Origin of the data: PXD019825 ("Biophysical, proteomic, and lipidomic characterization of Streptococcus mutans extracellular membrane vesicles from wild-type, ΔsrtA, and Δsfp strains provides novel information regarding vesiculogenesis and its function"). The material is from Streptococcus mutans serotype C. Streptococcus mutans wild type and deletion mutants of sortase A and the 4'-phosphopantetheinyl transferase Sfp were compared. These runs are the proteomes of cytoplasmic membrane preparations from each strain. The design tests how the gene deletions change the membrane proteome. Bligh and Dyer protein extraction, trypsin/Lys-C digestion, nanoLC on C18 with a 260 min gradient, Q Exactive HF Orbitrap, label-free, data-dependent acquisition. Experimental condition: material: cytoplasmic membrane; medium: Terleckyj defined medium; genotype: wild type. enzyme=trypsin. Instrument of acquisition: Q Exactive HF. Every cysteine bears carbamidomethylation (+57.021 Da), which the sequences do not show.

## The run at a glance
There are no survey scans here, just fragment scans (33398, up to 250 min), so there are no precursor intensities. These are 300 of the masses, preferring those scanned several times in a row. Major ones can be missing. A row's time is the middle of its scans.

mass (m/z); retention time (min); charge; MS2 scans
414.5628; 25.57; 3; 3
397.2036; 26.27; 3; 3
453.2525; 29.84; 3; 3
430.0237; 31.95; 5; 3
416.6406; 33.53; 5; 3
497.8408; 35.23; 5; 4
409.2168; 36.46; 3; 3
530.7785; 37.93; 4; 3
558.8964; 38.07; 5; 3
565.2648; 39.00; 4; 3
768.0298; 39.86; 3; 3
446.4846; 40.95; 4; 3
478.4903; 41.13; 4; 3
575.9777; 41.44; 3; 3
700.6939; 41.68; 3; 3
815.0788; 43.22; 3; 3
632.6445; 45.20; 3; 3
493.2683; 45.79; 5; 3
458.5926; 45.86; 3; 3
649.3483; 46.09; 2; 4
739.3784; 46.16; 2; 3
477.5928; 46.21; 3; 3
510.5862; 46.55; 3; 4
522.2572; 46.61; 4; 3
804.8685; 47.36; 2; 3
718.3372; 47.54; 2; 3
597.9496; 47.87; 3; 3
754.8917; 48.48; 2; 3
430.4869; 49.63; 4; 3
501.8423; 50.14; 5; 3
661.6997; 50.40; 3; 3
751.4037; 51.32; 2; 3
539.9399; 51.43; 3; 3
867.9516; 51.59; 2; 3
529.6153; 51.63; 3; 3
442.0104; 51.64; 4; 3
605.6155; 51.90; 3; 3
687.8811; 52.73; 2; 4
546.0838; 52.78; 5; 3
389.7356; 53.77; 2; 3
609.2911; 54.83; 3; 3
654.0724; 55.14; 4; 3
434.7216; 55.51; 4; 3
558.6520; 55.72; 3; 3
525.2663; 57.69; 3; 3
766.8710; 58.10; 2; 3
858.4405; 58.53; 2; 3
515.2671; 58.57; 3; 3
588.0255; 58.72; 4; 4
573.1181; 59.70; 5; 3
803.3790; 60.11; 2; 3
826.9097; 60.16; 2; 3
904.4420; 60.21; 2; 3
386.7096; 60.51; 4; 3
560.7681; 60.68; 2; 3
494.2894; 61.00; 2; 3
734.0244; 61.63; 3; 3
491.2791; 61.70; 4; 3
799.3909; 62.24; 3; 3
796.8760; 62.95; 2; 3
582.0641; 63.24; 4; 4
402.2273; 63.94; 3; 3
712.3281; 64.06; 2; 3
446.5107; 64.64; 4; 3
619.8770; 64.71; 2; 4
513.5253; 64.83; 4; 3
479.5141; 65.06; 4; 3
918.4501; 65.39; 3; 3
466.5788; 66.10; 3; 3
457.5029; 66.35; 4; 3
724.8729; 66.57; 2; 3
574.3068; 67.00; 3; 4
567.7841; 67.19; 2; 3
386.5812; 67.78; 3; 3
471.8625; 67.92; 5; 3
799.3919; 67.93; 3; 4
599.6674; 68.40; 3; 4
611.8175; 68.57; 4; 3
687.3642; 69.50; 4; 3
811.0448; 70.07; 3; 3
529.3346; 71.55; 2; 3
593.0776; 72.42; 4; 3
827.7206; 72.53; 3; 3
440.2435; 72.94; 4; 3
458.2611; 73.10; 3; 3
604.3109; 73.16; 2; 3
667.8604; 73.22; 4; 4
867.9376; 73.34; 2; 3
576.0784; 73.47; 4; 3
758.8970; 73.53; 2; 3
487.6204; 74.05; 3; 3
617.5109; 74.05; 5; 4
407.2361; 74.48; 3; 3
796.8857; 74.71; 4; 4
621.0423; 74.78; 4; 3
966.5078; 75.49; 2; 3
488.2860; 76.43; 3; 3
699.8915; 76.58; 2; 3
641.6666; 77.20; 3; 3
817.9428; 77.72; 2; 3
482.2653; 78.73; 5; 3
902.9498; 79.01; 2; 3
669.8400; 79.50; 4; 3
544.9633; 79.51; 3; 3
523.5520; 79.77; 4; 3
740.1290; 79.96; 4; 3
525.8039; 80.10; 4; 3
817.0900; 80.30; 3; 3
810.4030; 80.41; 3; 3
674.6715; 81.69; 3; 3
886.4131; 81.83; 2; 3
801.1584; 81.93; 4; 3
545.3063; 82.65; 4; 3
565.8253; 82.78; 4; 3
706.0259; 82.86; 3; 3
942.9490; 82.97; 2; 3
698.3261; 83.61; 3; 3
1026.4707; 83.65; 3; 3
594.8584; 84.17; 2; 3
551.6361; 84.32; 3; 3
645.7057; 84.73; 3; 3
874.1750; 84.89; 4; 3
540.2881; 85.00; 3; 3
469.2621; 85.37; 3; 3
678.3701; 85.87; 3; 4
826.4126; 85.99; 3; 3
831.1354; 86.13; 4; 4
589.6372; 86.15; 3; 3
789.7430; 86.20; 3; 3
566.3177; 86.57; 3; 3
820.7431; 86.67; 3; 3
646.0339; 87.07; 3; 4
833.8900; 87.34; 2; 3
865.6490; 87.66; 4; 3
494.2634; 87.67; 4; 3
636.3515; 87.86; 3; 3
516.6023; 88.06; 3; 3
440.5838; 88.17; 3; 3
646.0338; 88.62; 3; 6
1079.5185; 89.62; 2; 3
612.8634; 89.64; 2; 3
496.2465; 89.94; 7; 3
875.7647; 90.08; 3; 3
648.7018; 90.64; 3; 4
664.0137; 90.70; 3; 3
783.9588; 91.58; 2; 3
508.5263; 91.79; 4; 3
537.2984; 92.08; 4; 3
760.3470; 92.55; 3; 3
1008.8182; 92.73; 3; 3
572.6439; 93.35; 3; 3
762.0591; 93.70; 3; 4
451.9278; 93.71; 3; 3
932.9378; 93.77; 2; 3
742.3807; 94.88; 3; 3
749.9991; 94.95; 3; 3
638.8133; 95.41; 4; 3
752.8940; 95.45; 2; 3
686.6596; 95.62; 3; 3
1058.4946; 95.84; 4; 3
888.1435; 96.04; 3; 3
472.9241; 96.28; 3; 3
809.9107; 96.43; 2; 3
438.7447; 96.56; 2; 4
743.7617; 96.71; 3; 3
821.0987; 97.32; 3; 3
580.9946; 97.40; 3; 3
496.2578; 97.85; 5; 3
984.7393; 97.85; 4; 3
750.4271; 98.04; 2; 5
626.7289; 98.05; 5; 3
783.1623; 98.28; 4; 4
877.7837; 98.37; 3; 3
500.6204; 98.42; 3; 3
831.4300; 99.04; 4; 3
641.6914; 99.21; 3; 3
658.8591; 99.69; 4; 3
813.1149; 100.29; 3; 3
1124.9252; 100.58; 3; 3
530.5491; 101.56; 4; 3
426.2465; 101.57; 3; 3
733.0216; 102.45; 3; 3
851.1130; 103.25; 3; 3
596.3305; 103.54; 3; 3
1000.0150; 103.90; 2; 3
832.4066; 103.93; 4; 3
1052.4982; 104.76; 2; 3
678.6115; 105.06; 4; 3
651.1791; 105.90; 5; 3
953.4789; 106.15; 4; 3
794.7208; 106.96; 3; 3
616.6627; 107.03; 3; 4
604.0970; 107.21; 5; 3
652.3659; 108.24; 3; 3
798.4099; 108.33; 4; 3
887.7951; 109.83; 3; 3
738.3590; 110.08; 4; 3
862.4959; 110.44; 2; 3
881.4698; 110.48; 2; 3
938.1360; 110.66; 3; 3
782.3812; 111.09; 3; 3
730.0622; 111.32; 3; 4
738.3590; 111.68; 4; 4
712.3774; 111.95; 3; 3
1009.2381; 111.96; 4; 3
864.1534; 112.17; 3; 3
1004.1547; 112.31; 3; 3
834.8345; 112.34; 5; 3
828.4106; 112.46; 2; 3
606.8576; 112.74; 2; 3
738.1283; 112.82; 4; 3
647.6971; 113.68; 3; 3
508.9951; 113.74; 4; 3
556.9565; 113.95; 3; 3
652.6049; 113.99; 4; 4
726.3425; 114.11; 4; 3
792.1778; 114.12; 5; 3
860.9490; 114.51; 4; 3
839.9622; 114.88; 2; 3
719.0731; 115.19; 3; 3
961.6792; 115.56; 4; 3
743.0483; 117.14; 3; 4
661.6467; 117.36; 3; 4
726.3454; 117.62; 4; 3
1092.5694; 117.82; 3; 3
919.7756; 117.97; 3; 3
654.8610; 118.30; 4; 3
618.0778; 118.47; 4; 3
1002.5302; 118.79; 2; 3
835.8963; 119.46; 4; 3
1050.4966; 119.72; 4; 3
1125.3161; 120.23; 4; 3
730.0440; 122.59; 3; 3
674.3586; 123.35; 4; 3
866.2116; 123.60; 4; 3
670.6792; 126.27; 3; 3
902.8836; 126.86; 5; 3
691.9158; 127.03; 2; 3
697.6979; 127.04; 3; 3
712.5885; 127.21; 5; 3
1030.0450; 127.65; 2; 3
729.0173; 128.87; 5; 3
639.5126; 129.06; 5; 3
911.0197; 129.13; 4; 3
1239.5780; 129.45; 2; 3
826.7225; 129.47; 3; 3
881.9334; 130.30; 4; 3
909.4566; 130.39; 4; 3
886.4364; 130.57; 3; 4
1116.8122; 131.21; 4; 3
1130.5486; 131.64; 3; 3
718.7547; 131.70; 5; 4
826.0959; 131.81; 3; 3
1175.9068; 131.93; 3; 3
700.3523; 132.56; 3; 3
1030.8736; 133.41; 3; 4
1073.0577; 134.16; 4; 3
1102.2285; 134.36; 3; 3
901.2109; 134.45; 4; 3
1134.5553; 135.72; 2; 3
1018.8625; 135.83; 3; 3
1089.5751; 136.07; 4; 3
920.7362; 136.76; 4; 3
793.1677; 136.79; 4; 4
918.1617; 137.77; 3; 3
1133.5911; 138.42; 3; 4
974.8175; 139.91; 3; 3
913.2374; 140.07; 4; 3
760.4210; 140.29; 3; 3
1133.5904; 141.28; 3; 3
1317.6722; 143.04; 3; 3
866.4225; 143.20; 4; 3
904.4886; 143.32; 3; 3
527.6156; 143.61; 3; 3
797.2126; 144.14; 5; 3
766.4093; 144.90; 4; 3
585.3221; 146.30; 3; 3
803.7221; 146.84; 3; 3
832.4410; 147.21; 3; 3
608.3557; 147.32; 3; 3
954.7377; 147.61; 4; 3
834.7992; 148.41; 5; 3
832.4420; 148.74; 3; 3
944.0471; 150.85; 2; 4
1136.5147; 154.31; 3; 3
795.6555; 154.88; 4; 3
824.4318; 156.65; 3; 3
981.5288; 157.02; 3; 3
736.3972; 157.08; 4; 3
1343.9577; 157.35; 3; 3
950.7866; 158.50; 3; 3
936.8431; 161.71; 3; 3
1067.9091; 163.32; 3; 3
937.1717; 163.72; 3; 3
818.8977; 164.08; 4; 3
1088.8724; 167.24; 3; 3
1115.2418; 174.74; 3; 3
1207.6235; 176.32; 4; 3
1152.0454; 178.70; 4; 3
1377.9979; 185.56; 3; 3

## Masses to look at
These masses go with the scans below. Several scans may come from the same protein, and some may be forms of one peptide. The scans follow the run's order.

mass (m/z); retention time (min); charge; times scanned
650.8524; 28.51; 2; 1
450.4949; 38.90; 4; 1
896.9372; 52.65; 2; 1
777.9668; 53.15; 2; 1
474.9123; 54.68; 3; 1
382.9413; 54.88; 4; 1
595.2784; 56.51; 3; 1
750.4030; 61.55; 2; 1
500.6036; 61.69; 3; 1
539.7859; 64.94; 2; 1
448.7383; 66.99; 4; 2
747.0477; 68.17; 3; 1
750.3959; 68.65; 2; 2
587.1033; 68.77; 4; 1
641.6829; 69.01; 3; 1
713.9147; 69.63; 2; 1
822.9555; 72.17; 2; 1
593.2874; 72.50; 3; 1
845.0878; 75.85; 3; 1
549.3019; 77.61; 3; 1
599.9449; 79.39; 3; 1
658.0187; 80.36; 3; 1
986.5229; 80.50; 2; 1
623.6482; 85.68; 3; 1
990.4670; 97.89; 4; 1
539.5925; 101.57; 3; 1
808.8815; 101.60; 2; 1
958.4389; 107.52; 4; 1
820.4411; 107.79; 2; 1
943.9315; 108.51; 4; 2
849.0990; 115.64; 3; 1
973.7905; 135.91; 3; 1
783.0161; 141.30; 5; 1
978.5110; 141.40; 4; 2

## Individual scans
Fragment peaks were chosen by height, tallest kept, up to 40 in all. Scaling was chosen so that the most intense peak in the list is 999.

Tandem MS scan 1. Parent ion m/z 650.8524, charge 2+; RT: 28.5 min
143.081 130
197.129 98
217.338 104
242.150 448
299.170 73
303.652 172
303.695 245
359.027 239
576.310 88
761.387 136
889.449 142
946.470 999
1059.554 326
Interpreted peaks: b2 (143.081) | b3 (242.150) | int(IGGA) (299.170) | y5 (576.310) | y7 (761.387) | y9 (889.449) | y10 (946.470) | y11 (1059.554)
Top hit: AAVIGGANATSNVR
Conf.: 0.90
Lower-ranked matches: none close
From: Nicotinate phosphoribosyltransferase (IGS65_005590, A0AAX1K0Z5)

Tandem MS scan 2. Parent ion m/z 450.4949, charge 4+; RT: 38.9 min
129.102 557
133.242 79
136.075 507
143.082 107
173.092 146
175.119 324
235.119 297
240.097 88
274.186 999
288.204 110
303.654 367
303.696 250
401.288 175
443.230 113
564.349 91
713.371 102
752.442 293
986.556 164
Interpreted peaks: int(AA) (143.082) | b2 (173.092) | y1 (175.119) | int(PH) (235.119) | y2 (274.186) | int(PHHLID) (713.371) | y6 (752.442) | y8 (986.556)
Top hit: ATAAEQAAVPHHLIDVR
Conf.: 0.90
Lower-ranked matches: none close
From: tRNA dimethylallyltransferase (miaA, Q8DT87)

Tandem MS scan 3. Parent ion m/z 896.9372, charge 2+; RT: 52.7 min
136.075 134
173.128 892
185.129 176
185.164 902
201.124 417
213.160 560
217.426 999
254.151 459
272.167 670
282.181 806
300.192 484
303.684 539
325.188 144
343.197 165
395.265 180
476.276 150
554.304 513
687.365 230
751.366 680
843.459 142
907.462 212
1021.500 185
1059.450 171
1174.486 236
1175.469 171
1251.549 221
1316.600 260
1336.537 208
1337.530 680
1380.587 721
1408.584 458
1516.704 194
Interpreted peaks: a2 (185.164) | b2 (213.160) | b3-H2O (282.181) | b3 (300.192) | b4-H2O (395.265) | y4 (476.276) | y6-CH4SO (687.365) | y6 (751.366) | y8-CH4SO (843.459) | y8 (907.462) | y9 (1021.500) | y11 (1251.549) | y12-CH4SO (1316.600) | y12 (1380.587) | y14-CH4SO (1516.704)
Top hit: IVSIEDDNGVM(+15.99)QDTIK
Conf.: 0.99
Lower-ranked matches: none close
From: Nicotinate phosphoribosyltransferase (IGS65_005590, A0AAX1K0Z5)

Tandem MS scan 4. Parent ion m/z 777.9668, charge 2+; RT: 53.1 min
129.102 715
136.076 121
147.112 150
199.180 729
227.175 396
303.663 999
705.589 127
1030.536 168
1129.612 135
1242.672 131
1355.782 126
Interpreted peaks: y1-H2O (129.102) | y1 (147.112) | y10 (1030.536) | y11 (1129.612) | y13 (1355.782)
Top hit: KALIVAANQDALSLK
Conf.: 0.90
Lower-ranked matches: none close
From: Methionyl-tRNA formyltransferase (fmt, Q8DVK4)

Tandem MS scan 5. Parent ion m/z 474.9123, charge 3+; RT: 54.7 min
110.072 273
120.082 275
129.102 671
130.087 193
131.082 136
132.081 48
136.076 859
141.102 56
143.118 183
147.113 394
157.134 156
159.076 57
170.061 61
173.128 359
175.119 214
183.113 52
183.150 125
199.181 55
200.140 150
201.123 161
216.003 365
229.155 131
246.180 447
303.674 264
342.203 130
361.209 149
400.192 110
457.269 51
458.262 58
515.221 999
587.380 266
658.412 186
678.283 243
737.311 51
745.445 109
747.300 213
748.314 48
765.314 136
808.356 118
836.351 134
Interpreted peaks: y1-H2O (129.102) | y1-NH3 (130.087) | int(SA-CO) (131.082) | imm Y (136.076) | y1 (147.113) | int(SA) (159.076) | y2-NH3 (229.155) | y2 (246.180) | int(LLD) (342.203) | y3 (361.209) | b3 (400.192) | y4-NH3 (457.269) | b4 (515.221) | y5 (587.380) | y6 (658.412) | b5 (678.283) | y7 (745.445) | b6-H2O (747.300) | b6 (765.314) | a7 (808.356) | b7 (836.351)
Top hit: RNEDYSALLDVK
Conf.: 0.99
Lower-ranked matches: none close
From: MerR family transcriptional regulator (IGS65_001895, A0AAX1K477)

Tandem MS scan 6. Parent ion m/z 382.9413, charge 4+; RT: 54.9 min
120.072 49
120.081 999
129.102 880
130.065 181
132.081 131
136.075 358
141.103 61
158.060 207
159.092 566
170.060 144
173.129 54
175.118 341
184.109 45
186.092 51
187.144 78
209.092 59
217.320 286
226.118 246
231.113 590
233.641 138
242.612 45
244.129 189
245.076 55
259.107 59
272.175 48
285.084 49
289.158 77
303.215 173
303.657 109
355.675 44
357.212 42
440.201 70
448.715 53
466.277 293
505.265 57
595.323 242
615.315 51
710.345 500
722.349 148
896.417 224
Interpreted peaks: imm F (120.081) | imm Y (136.075) | imm W (159.092) | y1 (175.118) | y3^2 (233.641) | int(DK) (244.129) | int(DE) (245.076) | b2-H2O (259.107) | y4-H2O^2 (289.158) | y2 (303.215) | y5^2 (355.675) | int(DKL) (357.212) | y6-NH3^2 (440.201) | y6^2 (448.715) | y3 (466.277) | y7^2 (505.265) | y4 (595.323) | b5-H2O (615.315) | y5 (710.345) | y6 (896.417)
Top hit: EFDKLWDEYKR
Conf.: 0.99
Lower-ranked matches: none close
From: Nicotinate phosphoribosyltransferase (IGS65_005590, A0AAX1K0Z5)

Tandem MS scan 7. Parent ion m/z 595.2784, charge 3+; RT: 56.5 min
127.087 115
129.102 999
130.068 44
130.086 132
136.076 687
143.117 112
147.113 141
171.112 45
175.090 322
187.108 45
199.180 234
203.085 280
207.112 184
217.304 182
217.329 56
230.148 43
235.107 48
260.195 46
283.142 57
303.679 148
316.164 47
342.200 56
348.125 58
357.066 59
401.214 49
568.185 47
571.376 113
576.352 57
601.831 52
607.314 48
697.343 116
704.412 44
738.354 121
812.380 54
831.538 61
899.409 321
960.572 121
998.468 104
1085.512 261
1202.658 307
Interpreted peaks: y1-H2O (129.102) | y1-NH3 (130.086) | imm Y (136.076) | int(AV-CO) (143.117) | y1 (147.113) | int(AV) (171.112) | a2 (175.090) | y2-NH3 (187.108) | b2 (203.085) | int(SF-CO) (207.112) | int(SF) (235.107) | y6 (697.343) | y7 (812.380) | y8 (899.409) | y9 (998.468) | y10 (1085.512)
Top hit: MAVSFYSVSDSDYKGK
Conf.: 0.90
Lower-ranked matches: none close
From: tRNA dimethylallyltransferase (miaA, Q8DT87)
Likely also present: LLDIKPSSNLQGMIKK/3 at m/z 595.68, with b3 (342.200) | y5 (576.352) | y6 (704.412) | y11 (1202.658)

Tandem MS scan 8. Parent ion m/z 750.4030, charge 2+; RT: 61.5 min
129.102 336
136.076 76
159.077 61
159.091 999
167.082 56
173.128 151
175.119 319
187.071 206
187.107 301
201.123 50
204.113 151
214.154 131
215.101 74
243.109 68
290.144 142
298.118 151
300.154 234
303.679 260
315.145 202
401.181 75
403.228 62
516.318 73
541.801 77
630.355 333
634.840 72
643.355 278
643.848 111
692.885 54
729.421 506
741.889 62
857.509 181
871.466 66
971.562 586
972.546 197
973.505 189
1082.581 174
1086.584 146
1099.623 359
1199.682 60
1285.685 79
Interpreted peaks: imm W (159.091) | y1 (175.119) | y2 (290.144) | y3 (403.228) | y4 (516.318) | y9-H2O^2 (541.801) | y10-H2O^2 (634.840) | y10^2 (643.848) | prec-NH3^2 (741.889) | y8 (972.546) | y9-H2O (1082.581)
Top hit: NVWQNKVDLIDR
Conf.: 0.99
Lower-ranked matches: none close
From: Nicotinate phosphoribosyltransferase (IGS65_005590, A0AAX1K0Z5)

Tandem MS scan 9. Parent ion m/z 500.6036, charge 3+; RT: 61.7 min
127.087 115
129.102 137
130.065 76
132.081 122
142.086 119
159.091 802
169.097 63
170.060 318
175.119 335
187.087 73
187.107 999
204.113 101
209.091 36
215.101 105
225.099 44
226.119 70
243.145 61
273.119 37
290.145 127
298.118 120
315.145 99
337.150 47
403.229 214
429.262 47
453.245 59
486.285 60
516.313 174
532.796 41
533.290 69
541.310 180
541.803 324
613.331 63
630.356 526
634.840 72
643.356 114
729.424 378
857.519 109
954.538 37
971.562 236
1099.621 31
Same neutral mass as scan 8, at another charge and at about the same time. Recurring here: scan 8's y1, y2, y3 and y4.
Interpreted peaks: imm W (159.091) | y1 (175.119) | y2-NH3 (273.119) | y2 (290.145) | y3 (403.229) | y4 (516.313) | y9-H2O^2 (541.803) | y5-H2O (613.331) | y10-H2O^2 (634.840) | y8-H2O (954.538)
Top hit: NVWQNKVDLIDR
Conf.: 0.90
Lower-ranked matches: none close
From: Nicotinate phosphoribosyltransferase (IGS65_005590, A0AAX1K0Z5)

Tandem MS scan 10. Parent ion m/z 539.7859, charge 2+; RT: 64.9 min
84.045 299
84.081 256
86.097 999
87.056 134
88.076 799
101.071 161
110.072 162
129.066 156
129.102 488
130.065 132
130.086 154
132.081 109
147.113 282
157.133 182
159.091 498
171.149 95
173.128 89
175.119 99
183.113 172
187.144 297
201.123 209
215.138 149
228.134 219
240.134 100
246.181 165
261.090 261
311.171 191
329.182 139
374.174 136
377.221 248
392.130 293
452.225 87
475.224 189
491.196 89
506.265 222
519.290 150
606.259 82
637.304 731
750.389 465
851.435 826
Interpreted peaks: imm E-H2O (84.045) | imm K-NH3 (84.081) | imm L/I (86.097) | a2 (101.071) | b2 (129.066) | y1-H2O (129.102) | y1-NH3 (130.086) | y1 (147.113) | int(VT-CO) (173.128) | int(VT-H2O) (183.113) | int(TI-CO) (187.144) | int(VT) (201.123) | int(TI) (215.138) | b3 (228.134) | y2 (246.181) | int(ME) (261.090) | b4-H2O (311.171) | b4 (329.182) | int(IME) (374.174) | y3 (377.221) | int(MEM) (392.130) | int(TIME) (475.224) | int(MEMV) (491.196) | y4 (506.265) | y5 (637.304) | y6 (750.389) | y7 (851.435)
Top hit: AGVTIMEMVK
Conf.: 0.99
Lower-ranked matches: none close
From: Methionyl-tRNA formyltransferase (fmt, Q8DVK4)

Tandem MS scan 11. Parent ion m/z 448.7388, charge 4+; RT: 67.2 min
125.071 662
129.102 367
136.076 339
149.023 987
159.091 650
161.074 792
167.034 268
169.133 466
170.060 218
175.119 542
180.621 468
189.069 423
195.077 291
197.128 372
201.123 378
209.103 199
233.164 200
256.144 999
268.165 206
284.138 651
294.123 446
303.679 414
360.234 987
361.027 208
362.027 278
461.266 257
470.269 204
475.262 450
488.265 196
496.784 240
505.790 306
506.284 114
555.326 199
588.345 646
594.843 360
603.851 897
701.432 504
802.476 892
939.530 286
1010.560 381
Interpreted peaks: y4^3 (159.091) | a2 (161.074) | int(PV-CO) (169.133) | y1 (175.119) | y3^2 (180.621) | b2 (189.069) | int(PV) (197.128) | int(AH) (209.103) | int(PW-CO) (256.144) | y7^3 (268.165) | int(PW) (284.138) | y3 (360.234) | y8-H2O^2 (461.266) | y8^2 (470.269) | y4 (475.262) | y9-H2O^2 (496.784) | y9^2 (505.790) | y10^2 (555.326) | y5 (588.345) | y11-H2O^2 (594.843) | y11^2 (603.851) | y6 (701.432) | y7 (802.476) | y8 (939.530) | y9 (1010.560)
Top hit: GMNPWPVAHTLLDGKR
Conf.: 0.99
Lower-ranked matches: none close
From: Methionyl-tRNA formyltransferase (fmt, Q8DVK4)

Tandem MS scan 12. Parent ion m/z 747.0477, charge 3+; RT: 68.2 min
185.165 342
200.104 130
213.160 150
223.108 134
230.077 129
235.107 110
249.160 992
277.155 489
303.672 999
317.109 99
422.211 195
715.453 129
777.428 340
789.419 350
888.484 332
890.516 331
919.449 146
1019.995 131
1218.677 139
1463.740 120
Interpreted peaks: int(ND) (230.077) | int(YA) (235.107) | a2 (249.160) | b2 (277.155) | int(SND) (317.109) | y3 (422.211) | y6 (777.428) | y7 (890.516) | y10 (1218.677)
Top hit: IYASNDLDENTILNLKM(+15.99)QK
Conf.: 0.90
Lower-ranked matches: none close
From: Nicotinate phosphoribosyltransferase (IGS65_005590, A0AAX1K0Z5)

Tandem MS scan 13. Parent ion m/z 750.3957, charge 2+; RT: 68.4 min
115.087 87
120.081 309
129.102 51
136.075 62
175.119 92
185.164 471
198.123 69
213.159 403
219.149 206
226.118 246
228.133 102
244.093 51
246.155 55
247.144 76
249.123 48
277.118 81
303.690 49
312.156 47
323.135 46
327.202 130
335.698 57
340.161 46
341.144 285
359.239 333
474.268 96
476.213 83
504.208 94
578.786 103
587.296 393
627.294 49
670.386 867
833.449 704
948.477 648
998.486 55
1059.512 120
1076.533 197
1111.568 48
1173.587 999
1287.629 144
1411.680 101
Interpreted peaks: imm Y (136.075) | y1 (175.119) | a2 (185.164) | int(PQ-CO) (198.123) | b2 (213.159) | int(PQ) (226.118) | int(LN) (228.133) | int(QD) (244.093) | y2 (246.155) | int(PVD) (312.156) | b3 (327.202) | y6^2 (335.698) | int(NPQ) (340.161) | int(PQD) (341.144) | y3 (359.239) | y4 (474.268) | int(PQDY) (504.208) | y10-NH3^2 (578.786) | y10^2 (587.296) | y6 (670.386) | y7 (833.449) | y8 (948.477) | y9-NH3 (1059.512) | y9 (1076.533) | y10 (1173.587) | y11 (1287.629)
Top hit: VLNPQDYPVDLAR
Conf.: 0.99
Lower-ranked matches: none close
From: Nicotinate phosphoribosyltransferase (IGS65_005590, A0AAX1K0Z5)

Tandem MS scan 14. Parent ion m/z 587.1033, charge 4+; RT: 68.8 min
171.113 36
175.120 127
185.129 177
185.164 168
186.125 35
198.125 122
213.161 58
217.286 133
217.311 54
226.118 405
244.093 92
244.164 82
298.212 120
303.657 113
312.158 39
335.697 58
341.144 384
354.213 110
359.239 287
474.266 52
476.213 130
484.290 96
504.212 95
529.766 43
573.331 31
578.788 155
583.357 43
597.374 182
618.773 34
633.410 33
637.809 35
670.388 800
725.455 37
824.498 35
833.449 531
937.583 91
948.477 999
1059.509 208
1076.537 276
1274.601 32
Interpreted peaks: b2 (185.129) | y2 (244.164) | b3 (298.212) | y6 (597.374) | y12^2 (633.410) | y14^2 (725.455) | y8 (824.498) | y9 (937.583)
Top hit: ALIVAANQDALSLKLVQPAGKPK
Conf.: 0.90
Lower-ranked matches: none close
From: Methionyl-tRNA formyltransferase (fmt, Q8DVK4)

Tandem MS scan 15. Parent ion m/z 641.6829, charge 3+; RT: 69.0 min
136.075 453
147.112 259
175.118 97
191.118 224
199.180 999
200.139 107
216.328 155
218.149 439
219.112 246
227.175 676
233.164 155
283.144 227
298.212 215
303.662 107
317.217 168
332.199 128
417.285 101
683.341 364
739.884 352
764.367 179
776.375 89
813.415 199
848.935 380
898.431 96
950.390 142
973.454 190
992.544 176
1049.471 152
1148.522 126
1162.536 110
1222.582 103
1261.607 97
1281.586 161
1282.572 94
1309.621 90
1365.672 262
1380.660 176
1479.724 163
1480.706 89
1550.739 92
Interpreted peaks: imm Y (136.075) | y1 (147.112) | int(AF-CO) (191.118) | a2 (199.180) | y2-H2O (200.139) | y2 (218.149) | int(AF) (219.112) | b2 (227.175) | b3 (298.212) | y3 (317.217) | y12^2 (683.341) | y13^2 (739.884) | y14^2 (813.415) | y15^2 (848.935) | y8 (992.544) | y12 (1365.672)
Top hit: LLAFIGNSDYRQEVVAK
Conf.: 0.99
Lower-ranked matches: none close
From: RgpG (rgpG, Q9XDW8)

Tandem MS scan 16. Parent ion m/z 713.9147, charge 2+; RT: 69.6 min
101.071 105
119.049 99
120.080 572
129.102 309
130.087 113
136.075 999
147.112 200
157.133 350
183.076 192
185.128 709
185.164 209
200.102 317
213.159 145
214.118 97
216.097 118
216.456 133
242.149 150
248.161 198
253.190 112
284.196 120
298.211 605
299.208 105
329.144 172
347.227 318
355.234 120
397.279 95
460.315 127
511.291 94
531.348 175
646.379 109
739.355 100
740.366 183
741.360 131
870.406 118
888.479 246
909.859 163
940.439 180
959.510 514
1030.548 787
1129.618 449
Relative to scan 4, this peptide measures about 128.10 Da lighter. Shared peaks include scan 4's y1, y10 and y11.
Interpreted peaks: imm Q (101.071) | y1-H2O (129.102) | y1-NH3 (130.087) | y1 (147.112) | a2 (157.133) | b2 (185.128) | int(IV-CO) (185.164) | int(IV) (213.159) | int(VAA) (242.149) | int(IVA) (284.196) | b3 (298.211) | y3 (347.227) | int(IVAA) (355.234) | b4 (397.279) | y4 (460.315) | y5 (531.348) | y6 (646.379) | y8 (888.479) | y9 (959.510) | y10 (1030.548) | y11 (1129.618)
Top hit: ALIVAANQDALSLK
Conf.: 0.99
Lower-ranked matches: none close
From: Methionyl-tRNA formyltransferase (fmt, Q8DVK4)

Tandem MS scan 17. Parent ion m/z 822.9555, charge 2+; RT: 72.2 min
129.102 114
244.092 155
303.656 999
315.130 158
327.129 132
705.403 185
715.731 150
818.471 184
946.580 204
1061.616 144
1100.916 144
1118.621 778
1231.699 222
Interpreted peaks: int(NE) (244.092) | int(ANE) (315.130) | y6 (705.403) | y8 (946.580) | y9 (1061.616) | y10 (1118.621) | y11 (1231.699)
Top hit: VANELGDKINFLGVR
Conf.: 0.90
Lower-ranked matches: none close
From: Nicotinate phosphoribosyltransferase (IGS65_005590, A0AAX1K0Z5)

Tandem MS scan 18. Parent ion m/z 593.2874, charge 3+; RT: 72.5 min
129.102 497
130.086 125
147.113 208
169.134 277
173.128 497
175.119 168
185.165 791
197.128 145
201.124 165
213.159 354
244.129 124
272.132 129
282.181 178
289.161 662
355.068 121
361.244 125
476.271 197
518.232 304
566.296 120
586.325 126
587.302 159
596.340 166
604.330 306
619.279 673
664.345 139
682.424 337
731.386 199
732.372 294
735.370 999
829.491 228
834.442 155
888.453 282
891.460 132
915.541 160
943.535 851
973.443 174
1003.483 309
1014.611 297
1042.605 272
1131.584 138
Interpreted peaks: y1-H2O (129.102) | y1-NH3 (130.086) | y1 (147.113) | a2 (185.165) | b2 (213.159) | b3-H2O (282.181) | y3 (361.244) | y4 (476.271) | y5-H2O (586.325) | y5-NH3 (587.302) | y5 (604.330) | y6 (735.370) | y7 (834.442) | y8 (891.460)
Top hit: IVSIEDDN(+0.98)GVMQDTIK
Conf.: 0.85
Lower-ranked matches: none close
From: Nicotinate phosphoribosyltransferase (IGS65_005590, A0AAX1K0Z5)

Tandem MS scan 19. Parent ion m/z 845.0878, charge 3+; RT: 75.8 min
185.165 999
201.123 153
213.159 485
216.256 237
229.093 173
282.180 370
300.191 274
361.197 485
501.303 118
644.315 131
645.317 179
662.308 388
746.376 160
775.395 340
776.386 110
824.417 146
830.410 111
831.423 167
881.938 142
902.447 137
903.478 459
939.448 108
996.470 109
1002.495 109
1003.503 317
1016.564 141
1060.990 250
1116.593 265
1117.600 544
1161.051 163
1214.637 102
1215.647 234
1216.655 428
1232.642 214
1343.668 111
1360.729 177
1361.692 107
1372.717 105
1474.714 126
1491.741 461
Relative to scan 3, this peptide measures about 740.38 Da heavier. Shared peaks include scan 3's b2 and b3. Moved by the same mass: scan 3's y6 to 1491.741 (y13 here).
Interpreted peaks: a2 (185.165) | int(SI) (201.123) | b2 (213.159) | int(NN) (229.093) | b3-H2O (282.180) | b3 (300.191) | y6 (662.308) | y13^2 (746.376) | y7 (775.395) | y15^2 (824.417) | y8 (903.478) | y18^2 (996.470) | y9 (1016.564) | y19^2 (1060.990) | y21^2 (1161.051) | y11-H2O (1214.637) | y11 (1232.642) | y12-NH3 (1343.668) | y13-NH3 (1474.714) | y13 (1491.741)
Top hit: IVSIEDDNGVMQDTIKLSNNAEK
Conf.: 0.99
Lower-ranked matches: none close
From: Nicotinate phosphoribosyltransferase (IGS65_005590, A0AAX1K0Z5)

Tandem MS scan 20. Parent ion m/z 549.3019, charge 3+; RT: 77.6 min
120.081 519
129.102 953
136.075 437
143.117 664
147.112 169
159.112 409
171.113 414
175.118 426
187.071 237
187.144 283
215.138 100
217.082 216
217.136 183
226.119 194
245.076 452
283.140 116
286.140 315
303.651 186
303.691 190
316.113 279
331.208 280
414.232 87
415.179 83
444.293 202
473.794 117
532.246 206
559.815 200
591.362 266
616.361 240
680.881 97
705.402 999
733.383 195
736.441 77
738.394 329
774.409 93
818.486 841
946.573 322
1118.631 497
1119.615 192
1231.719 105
Compared with scan 17, the neutral mass is about 0.99 Da heavier. Recurring here: scan 17's y6, y8, y10 and y11.
Interpreted peaks: imm F (120.081) | a2 (143.117) | b2 (171.113) | y1 (175.118) | int(AN(+0.98)) (187.071) | int(N(+0.98)E-CO) (217.082) | int(N(+0.98)E) (245.076) | b3 (286.140) | int(AN(+0.98)E) (316.113) | y3 (331.208) | int(LGDK) (414.232) | b4 (415.179) | y4 (444.293) | y8^2 (473.794) | y10^2 (559.815) | y5 (591.362) | y11^2 (616.361) | y12^2 (680.881) | y6 (705.402) | y13^2 (738.394) | y7 (818.486) | y8 (946.573) | y10 (1118.631) | y11 (1231.719)
Top hit: VAN(+0.98)ELGDKINFLGVR
Conf.: 0.99
Lower-ranked matches: none close
From: Nicotinate phosphoribosyltransferase (IGS65_005590, A0AAX1K0Z5)

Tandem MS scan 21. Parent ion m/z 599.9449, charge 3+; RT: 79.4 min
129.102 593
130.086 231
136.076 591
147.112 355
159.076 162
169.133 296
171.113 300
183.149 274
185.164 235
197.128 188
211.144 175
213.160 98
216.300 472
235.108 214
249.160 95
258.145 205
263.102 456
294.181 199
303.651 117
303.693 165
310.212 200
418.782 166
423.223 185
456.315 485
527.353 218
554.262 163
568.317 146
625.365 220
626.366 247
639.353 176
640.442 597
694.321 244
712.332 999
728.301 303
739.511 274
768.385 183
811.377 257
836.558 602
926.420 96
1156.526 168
Interpreted peaks: y1-H2O (129.102) | y1-NH3 (130.086) | y1 (147.112) | b2 (159.076) | y2-H2O (258.145) | y3 (423.223) | y4 (554.262) | y6-H2O (694.321) | y6 (712.332) | y15-H2O^2 (811.377) | y8 (926.420)
Top hit: ASTPITDADDVGTMFEK
Conf.: 0.90
Lower-ranked matches: none close
From: Methionyl-tRNA formyltransferase (fmt, Q8DVK4)

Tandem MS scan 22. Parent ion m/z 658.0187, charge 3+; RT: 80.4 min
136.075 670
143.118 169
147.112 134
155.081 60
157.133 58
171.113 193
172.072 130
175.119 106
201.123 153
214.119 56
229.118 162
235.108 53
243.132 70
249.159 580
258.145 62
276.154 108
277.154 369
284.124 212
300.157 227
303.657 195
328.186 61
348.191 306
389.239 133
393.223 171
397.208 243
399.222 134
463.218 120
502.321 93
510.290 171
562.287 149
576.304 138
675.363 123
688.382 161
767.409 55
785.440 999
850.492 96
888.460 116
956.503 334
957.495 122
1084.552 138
Interpreted peaks: imm Y (136.075) | int(AV-CO) (143.118) | y1 (147.112) | int(PG) (155.081) | int(AV) (171.113) | int(NG) (172.072) | int(VE-CO) (201.123) | int(VN) (214.119) | int(VE) (229.118) | int(YA) (235.108) | int(EI) (243.132) | a2 (249.159) | y2-H2O (258.145) | y2 (276.154) | b2 (277.154) | int(PGE) (284.124) | int(AVE) (300.157) | int(VEV) (328.186) | b3 (348.191) | y3 (389.239) | y7^2 (393.223) | int(PGEI) (397.208) | int(AVEV) (399.222) | int(YAVE) (463.218) | y4 (502.321) | int(PGEII) (510.290) | b5 (576.304) | b6 (675.363) | y6 (688.382) | y7 (785.440) | y9 (956.503) | y11 (1084.552)
Top hit: IYAVEVVNGAGNPGEIIEK
Conf.: 0.99
Lower-ranked matches: none close
From: Methionyl-tRNA formyltransferase (fmt, Q8DVK4)

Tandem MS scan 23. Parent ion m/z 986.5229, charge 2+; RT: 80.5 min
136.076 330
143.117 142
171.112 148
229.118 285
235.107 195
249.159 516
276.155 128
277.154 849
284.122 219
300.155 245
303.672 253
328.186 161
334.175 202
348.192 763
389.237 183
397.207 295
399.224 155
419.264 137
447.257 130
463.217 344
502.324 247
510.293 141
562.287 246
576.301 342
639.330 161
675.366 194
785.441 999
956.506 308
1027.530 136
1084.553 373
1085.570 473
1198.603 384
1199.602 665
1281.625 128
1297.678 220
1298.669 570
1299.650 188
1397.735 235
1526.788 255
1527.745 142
The same neutral mass as scan 22, in a different charge state and at about the same time. Recurring here: scan 22's b5, b6, y2, y3, y4, y7, y9 and y11.
Interpreted peaks: imm Y (136.076) | int(AV-CO) (143.117) | int(AV) (171.112) | int(VE) (229.118) | int(YA) (235.107) | a2 (249.159) | y2 (276.155) | b2 (277.154) | int(PGE) (284.122) | int(AVE) (300.155) | int(VEV) (328.186) | int(YAV) (334.175) | b3 (348.192) | y3 (389.237) | int(PGEI) (397.207) | int(AVEV) (399.224) | a4 (419.264) | b4 (447.257) | int(YAVE) (463.217) | y4 (502.324) | int(PGEII) (510.293) | b5 (576.301) | int(PGEIIE) (639.330) | b6 (675.366) | y7 (785.441) | y9 (956.506) | y10 (1027.530) | y11 (1084.553) | y12 (1198.603) | y13 (1297.678)
Top hit: IYAVEVVNGAGNPGEIIEK
Conf.: 0.99
Lower-ranked matches: none close
From: Methionyl-tRNA formyltransferase (fmt, Q8DVK4)

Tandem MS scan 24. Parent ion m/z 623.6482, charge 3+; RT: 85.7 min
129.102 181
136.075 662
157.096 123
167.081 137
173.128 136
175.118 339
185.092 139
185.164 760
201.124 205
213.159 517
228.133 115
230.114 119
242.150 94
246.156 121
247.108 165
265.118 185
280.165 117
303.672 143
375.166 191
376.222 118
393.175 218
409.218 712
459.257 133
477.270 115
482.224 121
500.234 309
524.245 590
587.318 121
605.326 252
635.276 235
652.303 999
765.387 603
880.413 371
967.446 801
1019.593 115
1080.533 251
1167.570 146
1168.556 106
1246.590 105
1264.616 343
Interpreted peaks: imm Y (136.075) | int(PS-CO) (157.096) | int(PS-H2O) (167.081) | int(SL-CO) (173.128) | y1 (175.118) | int(PS) (185.092) | a2 (185.164) | int(SL) (201.124) | b2 (213.159) | int(TQ) (230.114) | int(IQ) (242.150) | y2 (246.156) | int(YT-H2O) (247.108) | int(YT) (265.118) | int(YTQ-H2O) (375.166) | b3 (376.222) | int(YTQ) (393.175) | y3 (409.218) | b4-H2O (459.257) | b4 (477.270) | int(PSLSD) (500.234) | y4 (524.245) | b5-H2O (587.318) | b5 (605.326) | y5-NH3 (635.276) | y5 (652.303) | y6 (765.387) | y7 (880.413) | y8 (967.446) | y9 (1080.533) | y10 (1167.570) | y11 (1264.616)
Top hit: LVYTQPSLSDIQDYAR
Conf.: 0.99
Lower-ranked matches: none close
From: Nicotinate phosphoribosyltransferase (IGS65_005590, A0AAX1K0Z5)

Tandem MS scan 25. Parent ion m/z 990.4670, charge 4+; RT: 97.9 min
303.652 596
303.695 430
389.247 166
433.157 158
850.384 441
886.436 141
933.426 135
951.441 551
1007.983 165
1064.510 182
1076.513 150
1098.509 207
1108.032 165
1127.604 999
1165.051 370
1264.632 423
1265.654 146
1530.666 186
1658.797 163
Interpreted peaks: y3 (389.247) | b8 (850.384) | b9-H2O (933.426) | b9 (951.441) | y16^2 (1007.983) | y17^2 (1064.510) | b10 (1098.509) | y18^2 (1108.032) | y9 (1127.604) | y19^2 (1165.051) | b14 (1530.666)
Top hit: GKSEGDYITFTDTDVNSLDEIDMFHPTYTYINKK via the M+1 peak
Conf.: 0.90
Lower-ranked matches: none close
From: Nicotinate phosphoribosyltransferase (IGS65_005590, A0AAX1K0Z5)

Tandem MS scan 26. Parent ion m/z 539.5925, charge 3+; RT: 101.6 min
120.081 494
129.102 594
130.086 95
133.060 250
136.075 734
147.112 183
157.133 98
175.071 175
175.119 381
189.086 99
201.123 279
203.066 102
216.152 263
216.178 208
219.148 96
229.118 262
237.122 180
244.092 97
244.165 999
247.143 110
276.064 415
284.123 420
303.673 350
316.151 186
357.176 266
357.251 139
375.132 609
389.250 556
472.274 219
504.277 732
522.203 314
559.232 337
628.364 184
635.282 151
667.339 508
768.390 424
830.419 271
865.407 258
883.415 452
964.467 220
Interpreted peaks: imm F (120.081) | imm Y (136.075) | y1 (175.119) | int(VF-CO) (219.148) | int(VF) (247.143) | b2 (276.064) | b3 (375.132) | y3 (389.250) | y4 (504.277) | b4 (522.203) | b5 (635.282) | y5 (667.339) | y6 (768.390) | y7-H2O (865.407) | y7 (883.415) | y8-H2O (964.467)
Top hit: DCVFLVDTYDTLR
Conf.: 0.99
Lower-ranked matches: none close
From: Nicotinate phosphoribosyltransferase (IGS65_005590, A0AAX1K0Z5)
Likely also present: SDIQDLLDSGVDIPK/3 at m/z 538.95, with y1 (147.112) | b2 (203.066) | y2 (244.165) | b3 (316.151) | y3 (357.251) | y4 (472.274) | b5 (559.232) | y6 (628.364) | y8 (830.419)

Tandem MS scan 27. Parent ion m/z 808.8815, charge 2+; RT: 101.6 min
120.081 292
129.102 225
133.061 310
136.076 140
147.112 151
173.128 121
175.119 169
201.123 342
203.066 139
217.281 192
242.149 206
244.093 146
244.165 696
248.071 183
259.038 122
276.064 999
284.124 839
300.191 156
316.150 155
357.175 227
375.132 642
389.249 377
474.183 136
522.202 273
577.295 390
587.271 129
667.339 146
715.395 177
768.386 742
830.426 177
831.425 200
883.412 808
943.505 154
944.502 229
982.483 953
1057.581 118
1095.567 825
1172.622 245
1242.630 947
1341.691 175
The same neutral mass as scan 26, at another charge and at about the same time. Shared peaks include that scan's b2, b3, b4, y1, y3, y5, y6 and y7.
Interpreted peaks: imm F (120.081) | imm Y (136.076) | y1 (175.119) | a2 (248.071) | b2 (276.064) | b3 (375.132) | y3 (389.249) | b4 (522.202) | y5 (667.339) | y6 (768.386) | y7 (883.412) | y8 (982.483) | y9 (1095.567) | y10 (1242.630) | y11 (1341.691)
Top hit: DCVFLVDTYDTLR
Conf.: 0.99
Lower-ranked matches: none close
From: Nicotinate phosphoribosyltransferase (IGS65_005590, A0AAX1K0Z5)
Likely also present: SDIQDLLDSGVDIPK/2 at m/z 807.91, with y1 (147.112) | b2 (203.066) | y2 (244.165) | b3 (316.150) | y7 (715.395) | y8 (830.426) | y9 (943.505)

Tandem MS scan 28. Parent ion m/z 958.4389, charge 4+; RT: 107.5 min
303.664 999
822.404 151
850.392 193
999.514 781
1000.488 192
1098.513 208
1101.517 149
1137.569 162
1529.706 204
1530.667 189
Interpreted peaks: a8 (822.404) | b8 (850.392) | y8 (999.514) | y16^2 (1000.488) | b10 (1098.513) | y18^2 (1101.517) | y12 (1529.706) | b14 (1530.667)
Top hit: GKSEGDYITFTDTDVN(+0.98)SLDEIDMFHPTYTYINK
Conf.: 0.25
Lower-ranked matches: GKSEGDYITFTDTDVNSLDEIDMFHPTYTYIN(+0.98)K - 0.15; GKSEGDYITFTDTDVNSLDEIDMFHPTYTYINK via the M+1 peak - 0.10
From: Nicotinate phosphoribosyltransferase (IGS65_005590, A0AAX1K0Z5), if the peptide is right

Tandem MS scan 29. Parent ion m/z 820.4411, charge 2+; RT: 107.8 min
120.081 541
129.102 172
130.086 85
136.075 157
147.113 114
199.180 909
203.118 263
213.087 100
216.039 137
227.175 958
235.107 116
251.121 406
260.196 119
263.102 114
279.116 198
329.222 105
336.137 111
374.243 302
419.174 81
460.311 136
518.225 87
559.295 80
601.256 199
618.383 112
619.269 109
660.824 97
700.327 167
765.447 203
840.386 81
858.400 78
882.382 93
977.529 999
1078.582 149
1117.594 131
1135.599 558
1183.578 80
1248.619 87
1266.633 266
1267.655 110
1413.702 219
Interpreted peaks: imm F (120.081) | y1-H2O (129.102) | y1-NH3 (130.086) | y1 (147.113) | a2 (199.180) | int(PD) (213.087) | b2 (227.175) | int(FS) (235.107) | int(FM-CO) (251.121) | y2 (260.196) | int(DF) (263.102) | int(FM) (279.116) | int(FMG) (336.137) | b3 (374.243) | y4 (460.311) | int(PDFSA) (518.225) | y11-H2O^2 (559.295) | y6 (618.383) | int(PDFSAT) (619.269) | y7 (765.447) | y9 (977.529) | y10 (1078.582) | y11-H2O (1117.594) | y11 (1135.599) | y12-H2O (1248.619) | y12 (1266.633) | y13 (1413.702)
Top hit: LIFMGTPDFSATVLK
Conf.: 0.99
Lower-ranked matches: none close
From: Methionyl-tRNA formyltransferase (fmt, Q8DVK4)

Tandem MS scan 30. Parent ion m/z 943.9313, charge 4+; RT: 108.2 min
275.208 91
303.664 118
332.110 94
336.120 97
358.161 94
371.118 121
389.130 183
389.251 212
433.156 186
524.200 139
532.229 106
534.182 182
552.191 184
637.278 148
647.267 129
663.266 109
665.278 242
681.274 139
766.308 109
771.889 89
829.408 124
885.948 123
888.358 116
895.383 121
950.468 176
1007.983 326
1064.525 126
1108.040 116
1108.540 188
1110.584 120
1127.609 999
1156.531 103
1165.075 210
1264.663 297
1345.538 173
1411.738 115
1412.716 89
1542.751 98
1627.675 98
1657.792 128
Interpreted peaks: y2 (275.208) | int(DTD) (332.110) | int(GDY) (336.120) | int(LDE) (358.161) | b4-H2O (371.118) | b4 (389.130) | y3 (389.251) | int(TDTD) (433.156) | a5 (524.200) | b5-H2O (534.182) | b5 (552.191) | a6 (637.278) | b6-H2O (647.267) | b6 (665.278) | y12^2 (771.889) | y13^2 (829.408) | y14^2 (885.948) | b8-H2O (895.383) | y15^2 (950.468) | y16^2 (1007.983) | y17^2 (1064.525) | y18^2 (1108.040) | y18^2 13C (1108.540) | y9-NH3 (1110.584) | y9 (1127.609) | y10 (1264.663) | b12 (1345.538) | y11 (1411.738) | b15-H2O (1627.675) | y13 (1657.792)
Top hit: SEGDYITFTDTDVNSLDEIDMFHPTYTYINKK
Conf.: 0.99
Lower-ranked matches: none close
From: Nicotinate phosphoribosyltransferase (IGS65_005590, A0AAX1K0Z5)

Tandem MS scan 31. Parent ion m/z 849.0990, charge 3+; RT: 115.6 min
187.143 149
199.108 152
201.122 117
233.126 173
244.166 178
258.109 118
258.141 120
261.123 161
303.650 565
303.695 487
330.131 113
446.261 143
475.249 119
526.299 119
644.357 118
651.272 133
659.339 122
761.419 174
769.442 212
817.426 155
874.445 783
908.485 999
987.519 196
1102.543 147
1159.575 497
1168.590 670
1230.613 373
Interpreted peaks: int(PY-CO) (233.126) | y2-H2O (258.141) | int(PY) (261.123) | y4 (446.261) | int(PYFAGD) (651.272) | b7 (761.419) | y7 (817.426) | y8 (874.445) | b8 (908.485) | y9 (987.519) | y10 (1102.543) | y11 (1159.575) | b10 (1168.590) | y12 (1230.613)
Top hit: GIGYKELFPYFAGDIGLEEAVEK
Conf.: 0.90
Lower-ranked matches: none close
From: tRNA dimethylallyltransferase (miaA, Q8DT87)

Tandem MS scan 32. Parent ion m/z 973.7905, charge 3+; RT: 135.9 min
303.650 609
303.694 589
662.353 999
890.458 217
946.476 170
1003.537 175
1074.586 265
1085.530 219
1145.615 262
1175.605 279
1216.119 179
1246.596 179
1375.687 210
Interpreted peaks: y8 (946.476) | y9 (1074.586) | y19^2 (1085.530) | y10 (1175.605) | y12 (1375.687)
Top hit: EVDENYSAFDFVQEATKEIANICAR
Conf.: 0.60
Lower-ranked matches: none close
From: tRNA dimethylallyltransferase (miaA, Q8DT87), if the peptide is right

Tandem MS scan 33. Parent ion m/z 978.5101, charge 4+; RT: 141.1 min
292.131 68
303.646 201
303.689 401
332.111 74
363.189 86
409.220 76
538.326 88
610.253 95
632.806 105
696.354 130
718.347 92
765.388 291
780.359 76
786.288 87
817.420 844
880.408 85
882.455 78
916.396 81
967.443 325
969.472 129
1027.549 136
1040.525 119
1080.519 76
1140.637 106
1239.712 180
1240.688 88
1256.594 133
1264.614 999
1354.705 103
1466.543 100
Interpreted peaks: y3 (409.220) | y11^2 (632.806) | b6 (718.347) | y6 (765.388) | b7 (817.420) | y7 (880.408) | y31^4 (882.455) | y8 (967.443) | b9 (1027.549) | y9 (1080.519) | b10 (1140.637) | b11 (1239.712) | y11 (1264.614)
Top hit: VRD(+14.02)FDAVPLLVDIFDQGKLVYTQPSLSDIQDYAR
Conf.: 0.15
Lower-ranked matches: VRDFD(+14.02)AVPLLVDIFDQGKLVYTQPSLSDIQDYAR - 0.15; VR(+14.02)DFDAVPLLVDIFDQGKLVYTQPSLSDIQDYAR - 0.05
The doubt is over which residue is modified.
From: Nicotinate phosphoribosyltransferase (IGS65_005590, A0AAX1K0Z5), if the peptide is right

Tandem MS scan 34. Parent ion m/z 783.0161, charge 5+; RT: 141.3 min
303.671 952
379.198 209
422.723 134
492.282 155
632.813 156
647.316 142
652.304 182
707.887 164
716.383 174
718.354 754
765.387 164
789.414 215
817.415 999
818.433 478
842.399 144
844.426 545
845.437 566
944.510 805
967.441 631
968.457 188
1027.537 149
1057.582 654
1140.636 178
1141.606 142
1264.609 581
Interpreted peaks: y11^2 (632.813) | b5 (647.316) | y5 (652.304) | b6 (718.354) | y6 (765.387) | b7 (817.415) | b25^3 (944.510) | y8 (967.441) | b9 (1027.537) | b10 (1140.636) | y11 (1264.609)
Top hit: VRD(+14.02)FDAVPLLVDIFDQGKLVYTQPSLSDIQDYAR
Conf.: 0.15
Lower-ranked matches: VRDFD(+14.02)AVPLLVDIFDQGKLVYTQPSLSDIQDYAR - 0.15; VR(+14.02)DFDAVPLLVDIFDQGKLVYTQPSLSDIQDYAR - 0.05
The doubt is over which residue is modified.
From: Nicotinate phosphoribosyltransferase (IGS65_005590, A0AAX1K0Z5), if the peptide is right

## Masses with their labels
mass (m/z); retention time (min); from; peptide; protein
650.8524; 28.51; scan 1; AAVIGGANATSNVR; Nicotinate phosphoribosyltransferase (A0AAX1K0Z5)
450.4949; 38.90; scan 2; ATAAEQAAVPHHLIDVR; miaA
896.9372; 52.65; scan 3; IVSIEDDNGVM(+15.99)QDTIK; Nicotinate phosphoribosyltransferase (A0AAX1K0Z5)
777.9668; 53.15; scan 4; KALIVAANQDALSLK; fmt
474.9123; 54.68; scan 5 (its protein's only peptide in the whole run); RNEDYSALLDVK; MerR family transcriptional regulator (A0AAX1K477) (rests on one peptide)
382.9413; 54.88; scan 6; EFDKLWDEYKR; Nicotinate phosphoribosyltransferase (A0AAX1K0Z5)
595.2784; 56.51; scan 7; MAVSFYSVSDSDYKGK; miaA
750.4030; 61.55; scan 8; NVWQNKVDLIDR; Nicotinate phosphoribosyltransferase (A0AAX1K0Z5)
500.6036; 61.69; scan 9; NVWQNKVDLIDR; Nicotinate phosphoribosyltransferase (A0AAX1K0Z5)
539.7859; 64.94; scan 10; AGVTIMEMVK; fmt
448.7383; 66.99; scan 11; GMNPWPVAHTLLDGKR; fmt
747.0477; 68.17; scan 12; IYASNDLDENTILNLKM(+15.99)QK; Nicotinate phosphoribosyltransferase (A0AAX1K0Z5)
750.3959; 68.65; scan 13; VLNPQDYPVDLAR; Nicotinate phosphoribosyltransferase (A0AAX1K0Z5)
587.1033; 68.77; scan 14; ALIVAANQDALSLKLVQPAGKPK; fmt
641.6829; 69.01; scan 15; LLAFIGNSDYRQEVVAK; rgpG
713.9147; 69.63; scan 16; ALIVAANQDALSLK; fmt
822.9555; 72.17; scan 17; VANELGDKINFLGVR; Nicotinate phosphoribosyltransferase (A0AAX1K0Z5)
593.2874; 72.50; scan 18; IVSIEDDN(+0.98)GVMQDTIK; Nicotinate phosphoribosyltransferase (A0AAX1K0Z5)
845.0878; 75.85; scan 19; IVSIEDDNGVMQDTIKLSNNAEK; Nicotinate phosphoribosyltransferase (A0AAX1K0Z5)
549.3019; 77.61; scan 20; VAN(+0.98)ELGDKINFLGVR; Nicotinate phosphoribosyltransferase (A0AAX1K0Z5)
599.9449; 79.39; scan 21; ASTPITDADDVGTMFEK; fmt
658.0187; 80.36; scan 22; IYAVEVVNGAGNPGEIIEK; fmt
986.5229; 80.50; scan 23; IYAVEVVNGAGNPGEIIEK; fmt
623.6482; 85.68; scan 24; LVYTQPSLSDIQDYAR; Nicotinate phosphoribosyltransferase (A0AAX1K0Z5)
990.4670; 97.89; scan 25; GKSEGDYITFTDTDVNSLDEIDMFHPTYTYINKK via the M+1 peak; Nicotinate phosphoribosyltransferase (A0AAX1K0Z5)
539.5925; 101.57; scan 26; DCVFLVDTYDTLR; Nicotinate phosphoribosyltransferase (A0AAX1K0Z5)
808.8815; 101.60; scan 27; DCVFLVDTYDTLR; Nicotinate phosphoribosyltransferase (A0AAX1K0Z5)
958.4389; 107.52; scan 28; GKSEGDYITFTDTDVN(+0.98)SLDEIDMFHPTYTYINK (only a guess); Nicotinate phosphoribosyltransferase (A0AAX1K0Z5), if the peptide is right
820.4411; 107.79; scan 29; LIFMGTPDFSATVLK; fmt
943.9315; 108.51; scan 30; SEGDYITFTDTDVNSLDEIDMFHPTYTYINKK; Nicotinate phosphoribosyltransferase (A0AAX1K0Z5)
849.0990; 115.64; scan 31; GIGYKELFPYFAGDIGLEEAVEK; miaA
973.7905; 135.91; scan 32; EVDENYSAFDFVQEATKEIANICAR (uncertain); miaA, if the peptide is right
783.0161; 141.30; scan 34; VRD(+14.02)FDAVPLLVDIFDQGKLVYTQPSLSDIQDYAR (only a guess); Nicotinate phosphoribosyltransferase (A0AAX1K0Z5), if the peptide is right
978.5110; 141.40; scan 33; VRD(+14.02)FDAVPLLVDIFDQGKLVYTQPSLSDIQDYAR (only a guess); Nicotinate phosphoribosyltransferase (A0AAX1K0Z5), if the peptide is right

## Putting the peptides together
- Scans 1, 3, 6, 8, 9, 12, 13, 17, 18, 19, 20, 24, 25, 26, 27 and 30: 12 peptides of Nicotinate phosphoribosyltransferase (IGS65_005590, A0AAX1K0Z5). These scans cover residues 173-186, 223-235, 244-258, 285-303, 330-352, 370-403, 422-437 and 439-474 of its 486 residues. Scans 28, 33 and 34 may belong here too.
- Scans 2, 7 and 31: 3 peptides of tRNA dimethylallyltransferase (miaA, Q8DT87). These scans cover residues 50-66, 226-248 and 268-283 of its 294 residues. Scan 32 may belong here too.
- Scans 4, 10, 11, 14, 16, 21, 22, 23 and 29: 8 peptides of Methionyl-tRNA formyltransferase (fmt, Q8DVK4). These scans cover residues 4-18, 132-141, 152-168, 227-242, 245-263 and 266-289 of its 311 residues.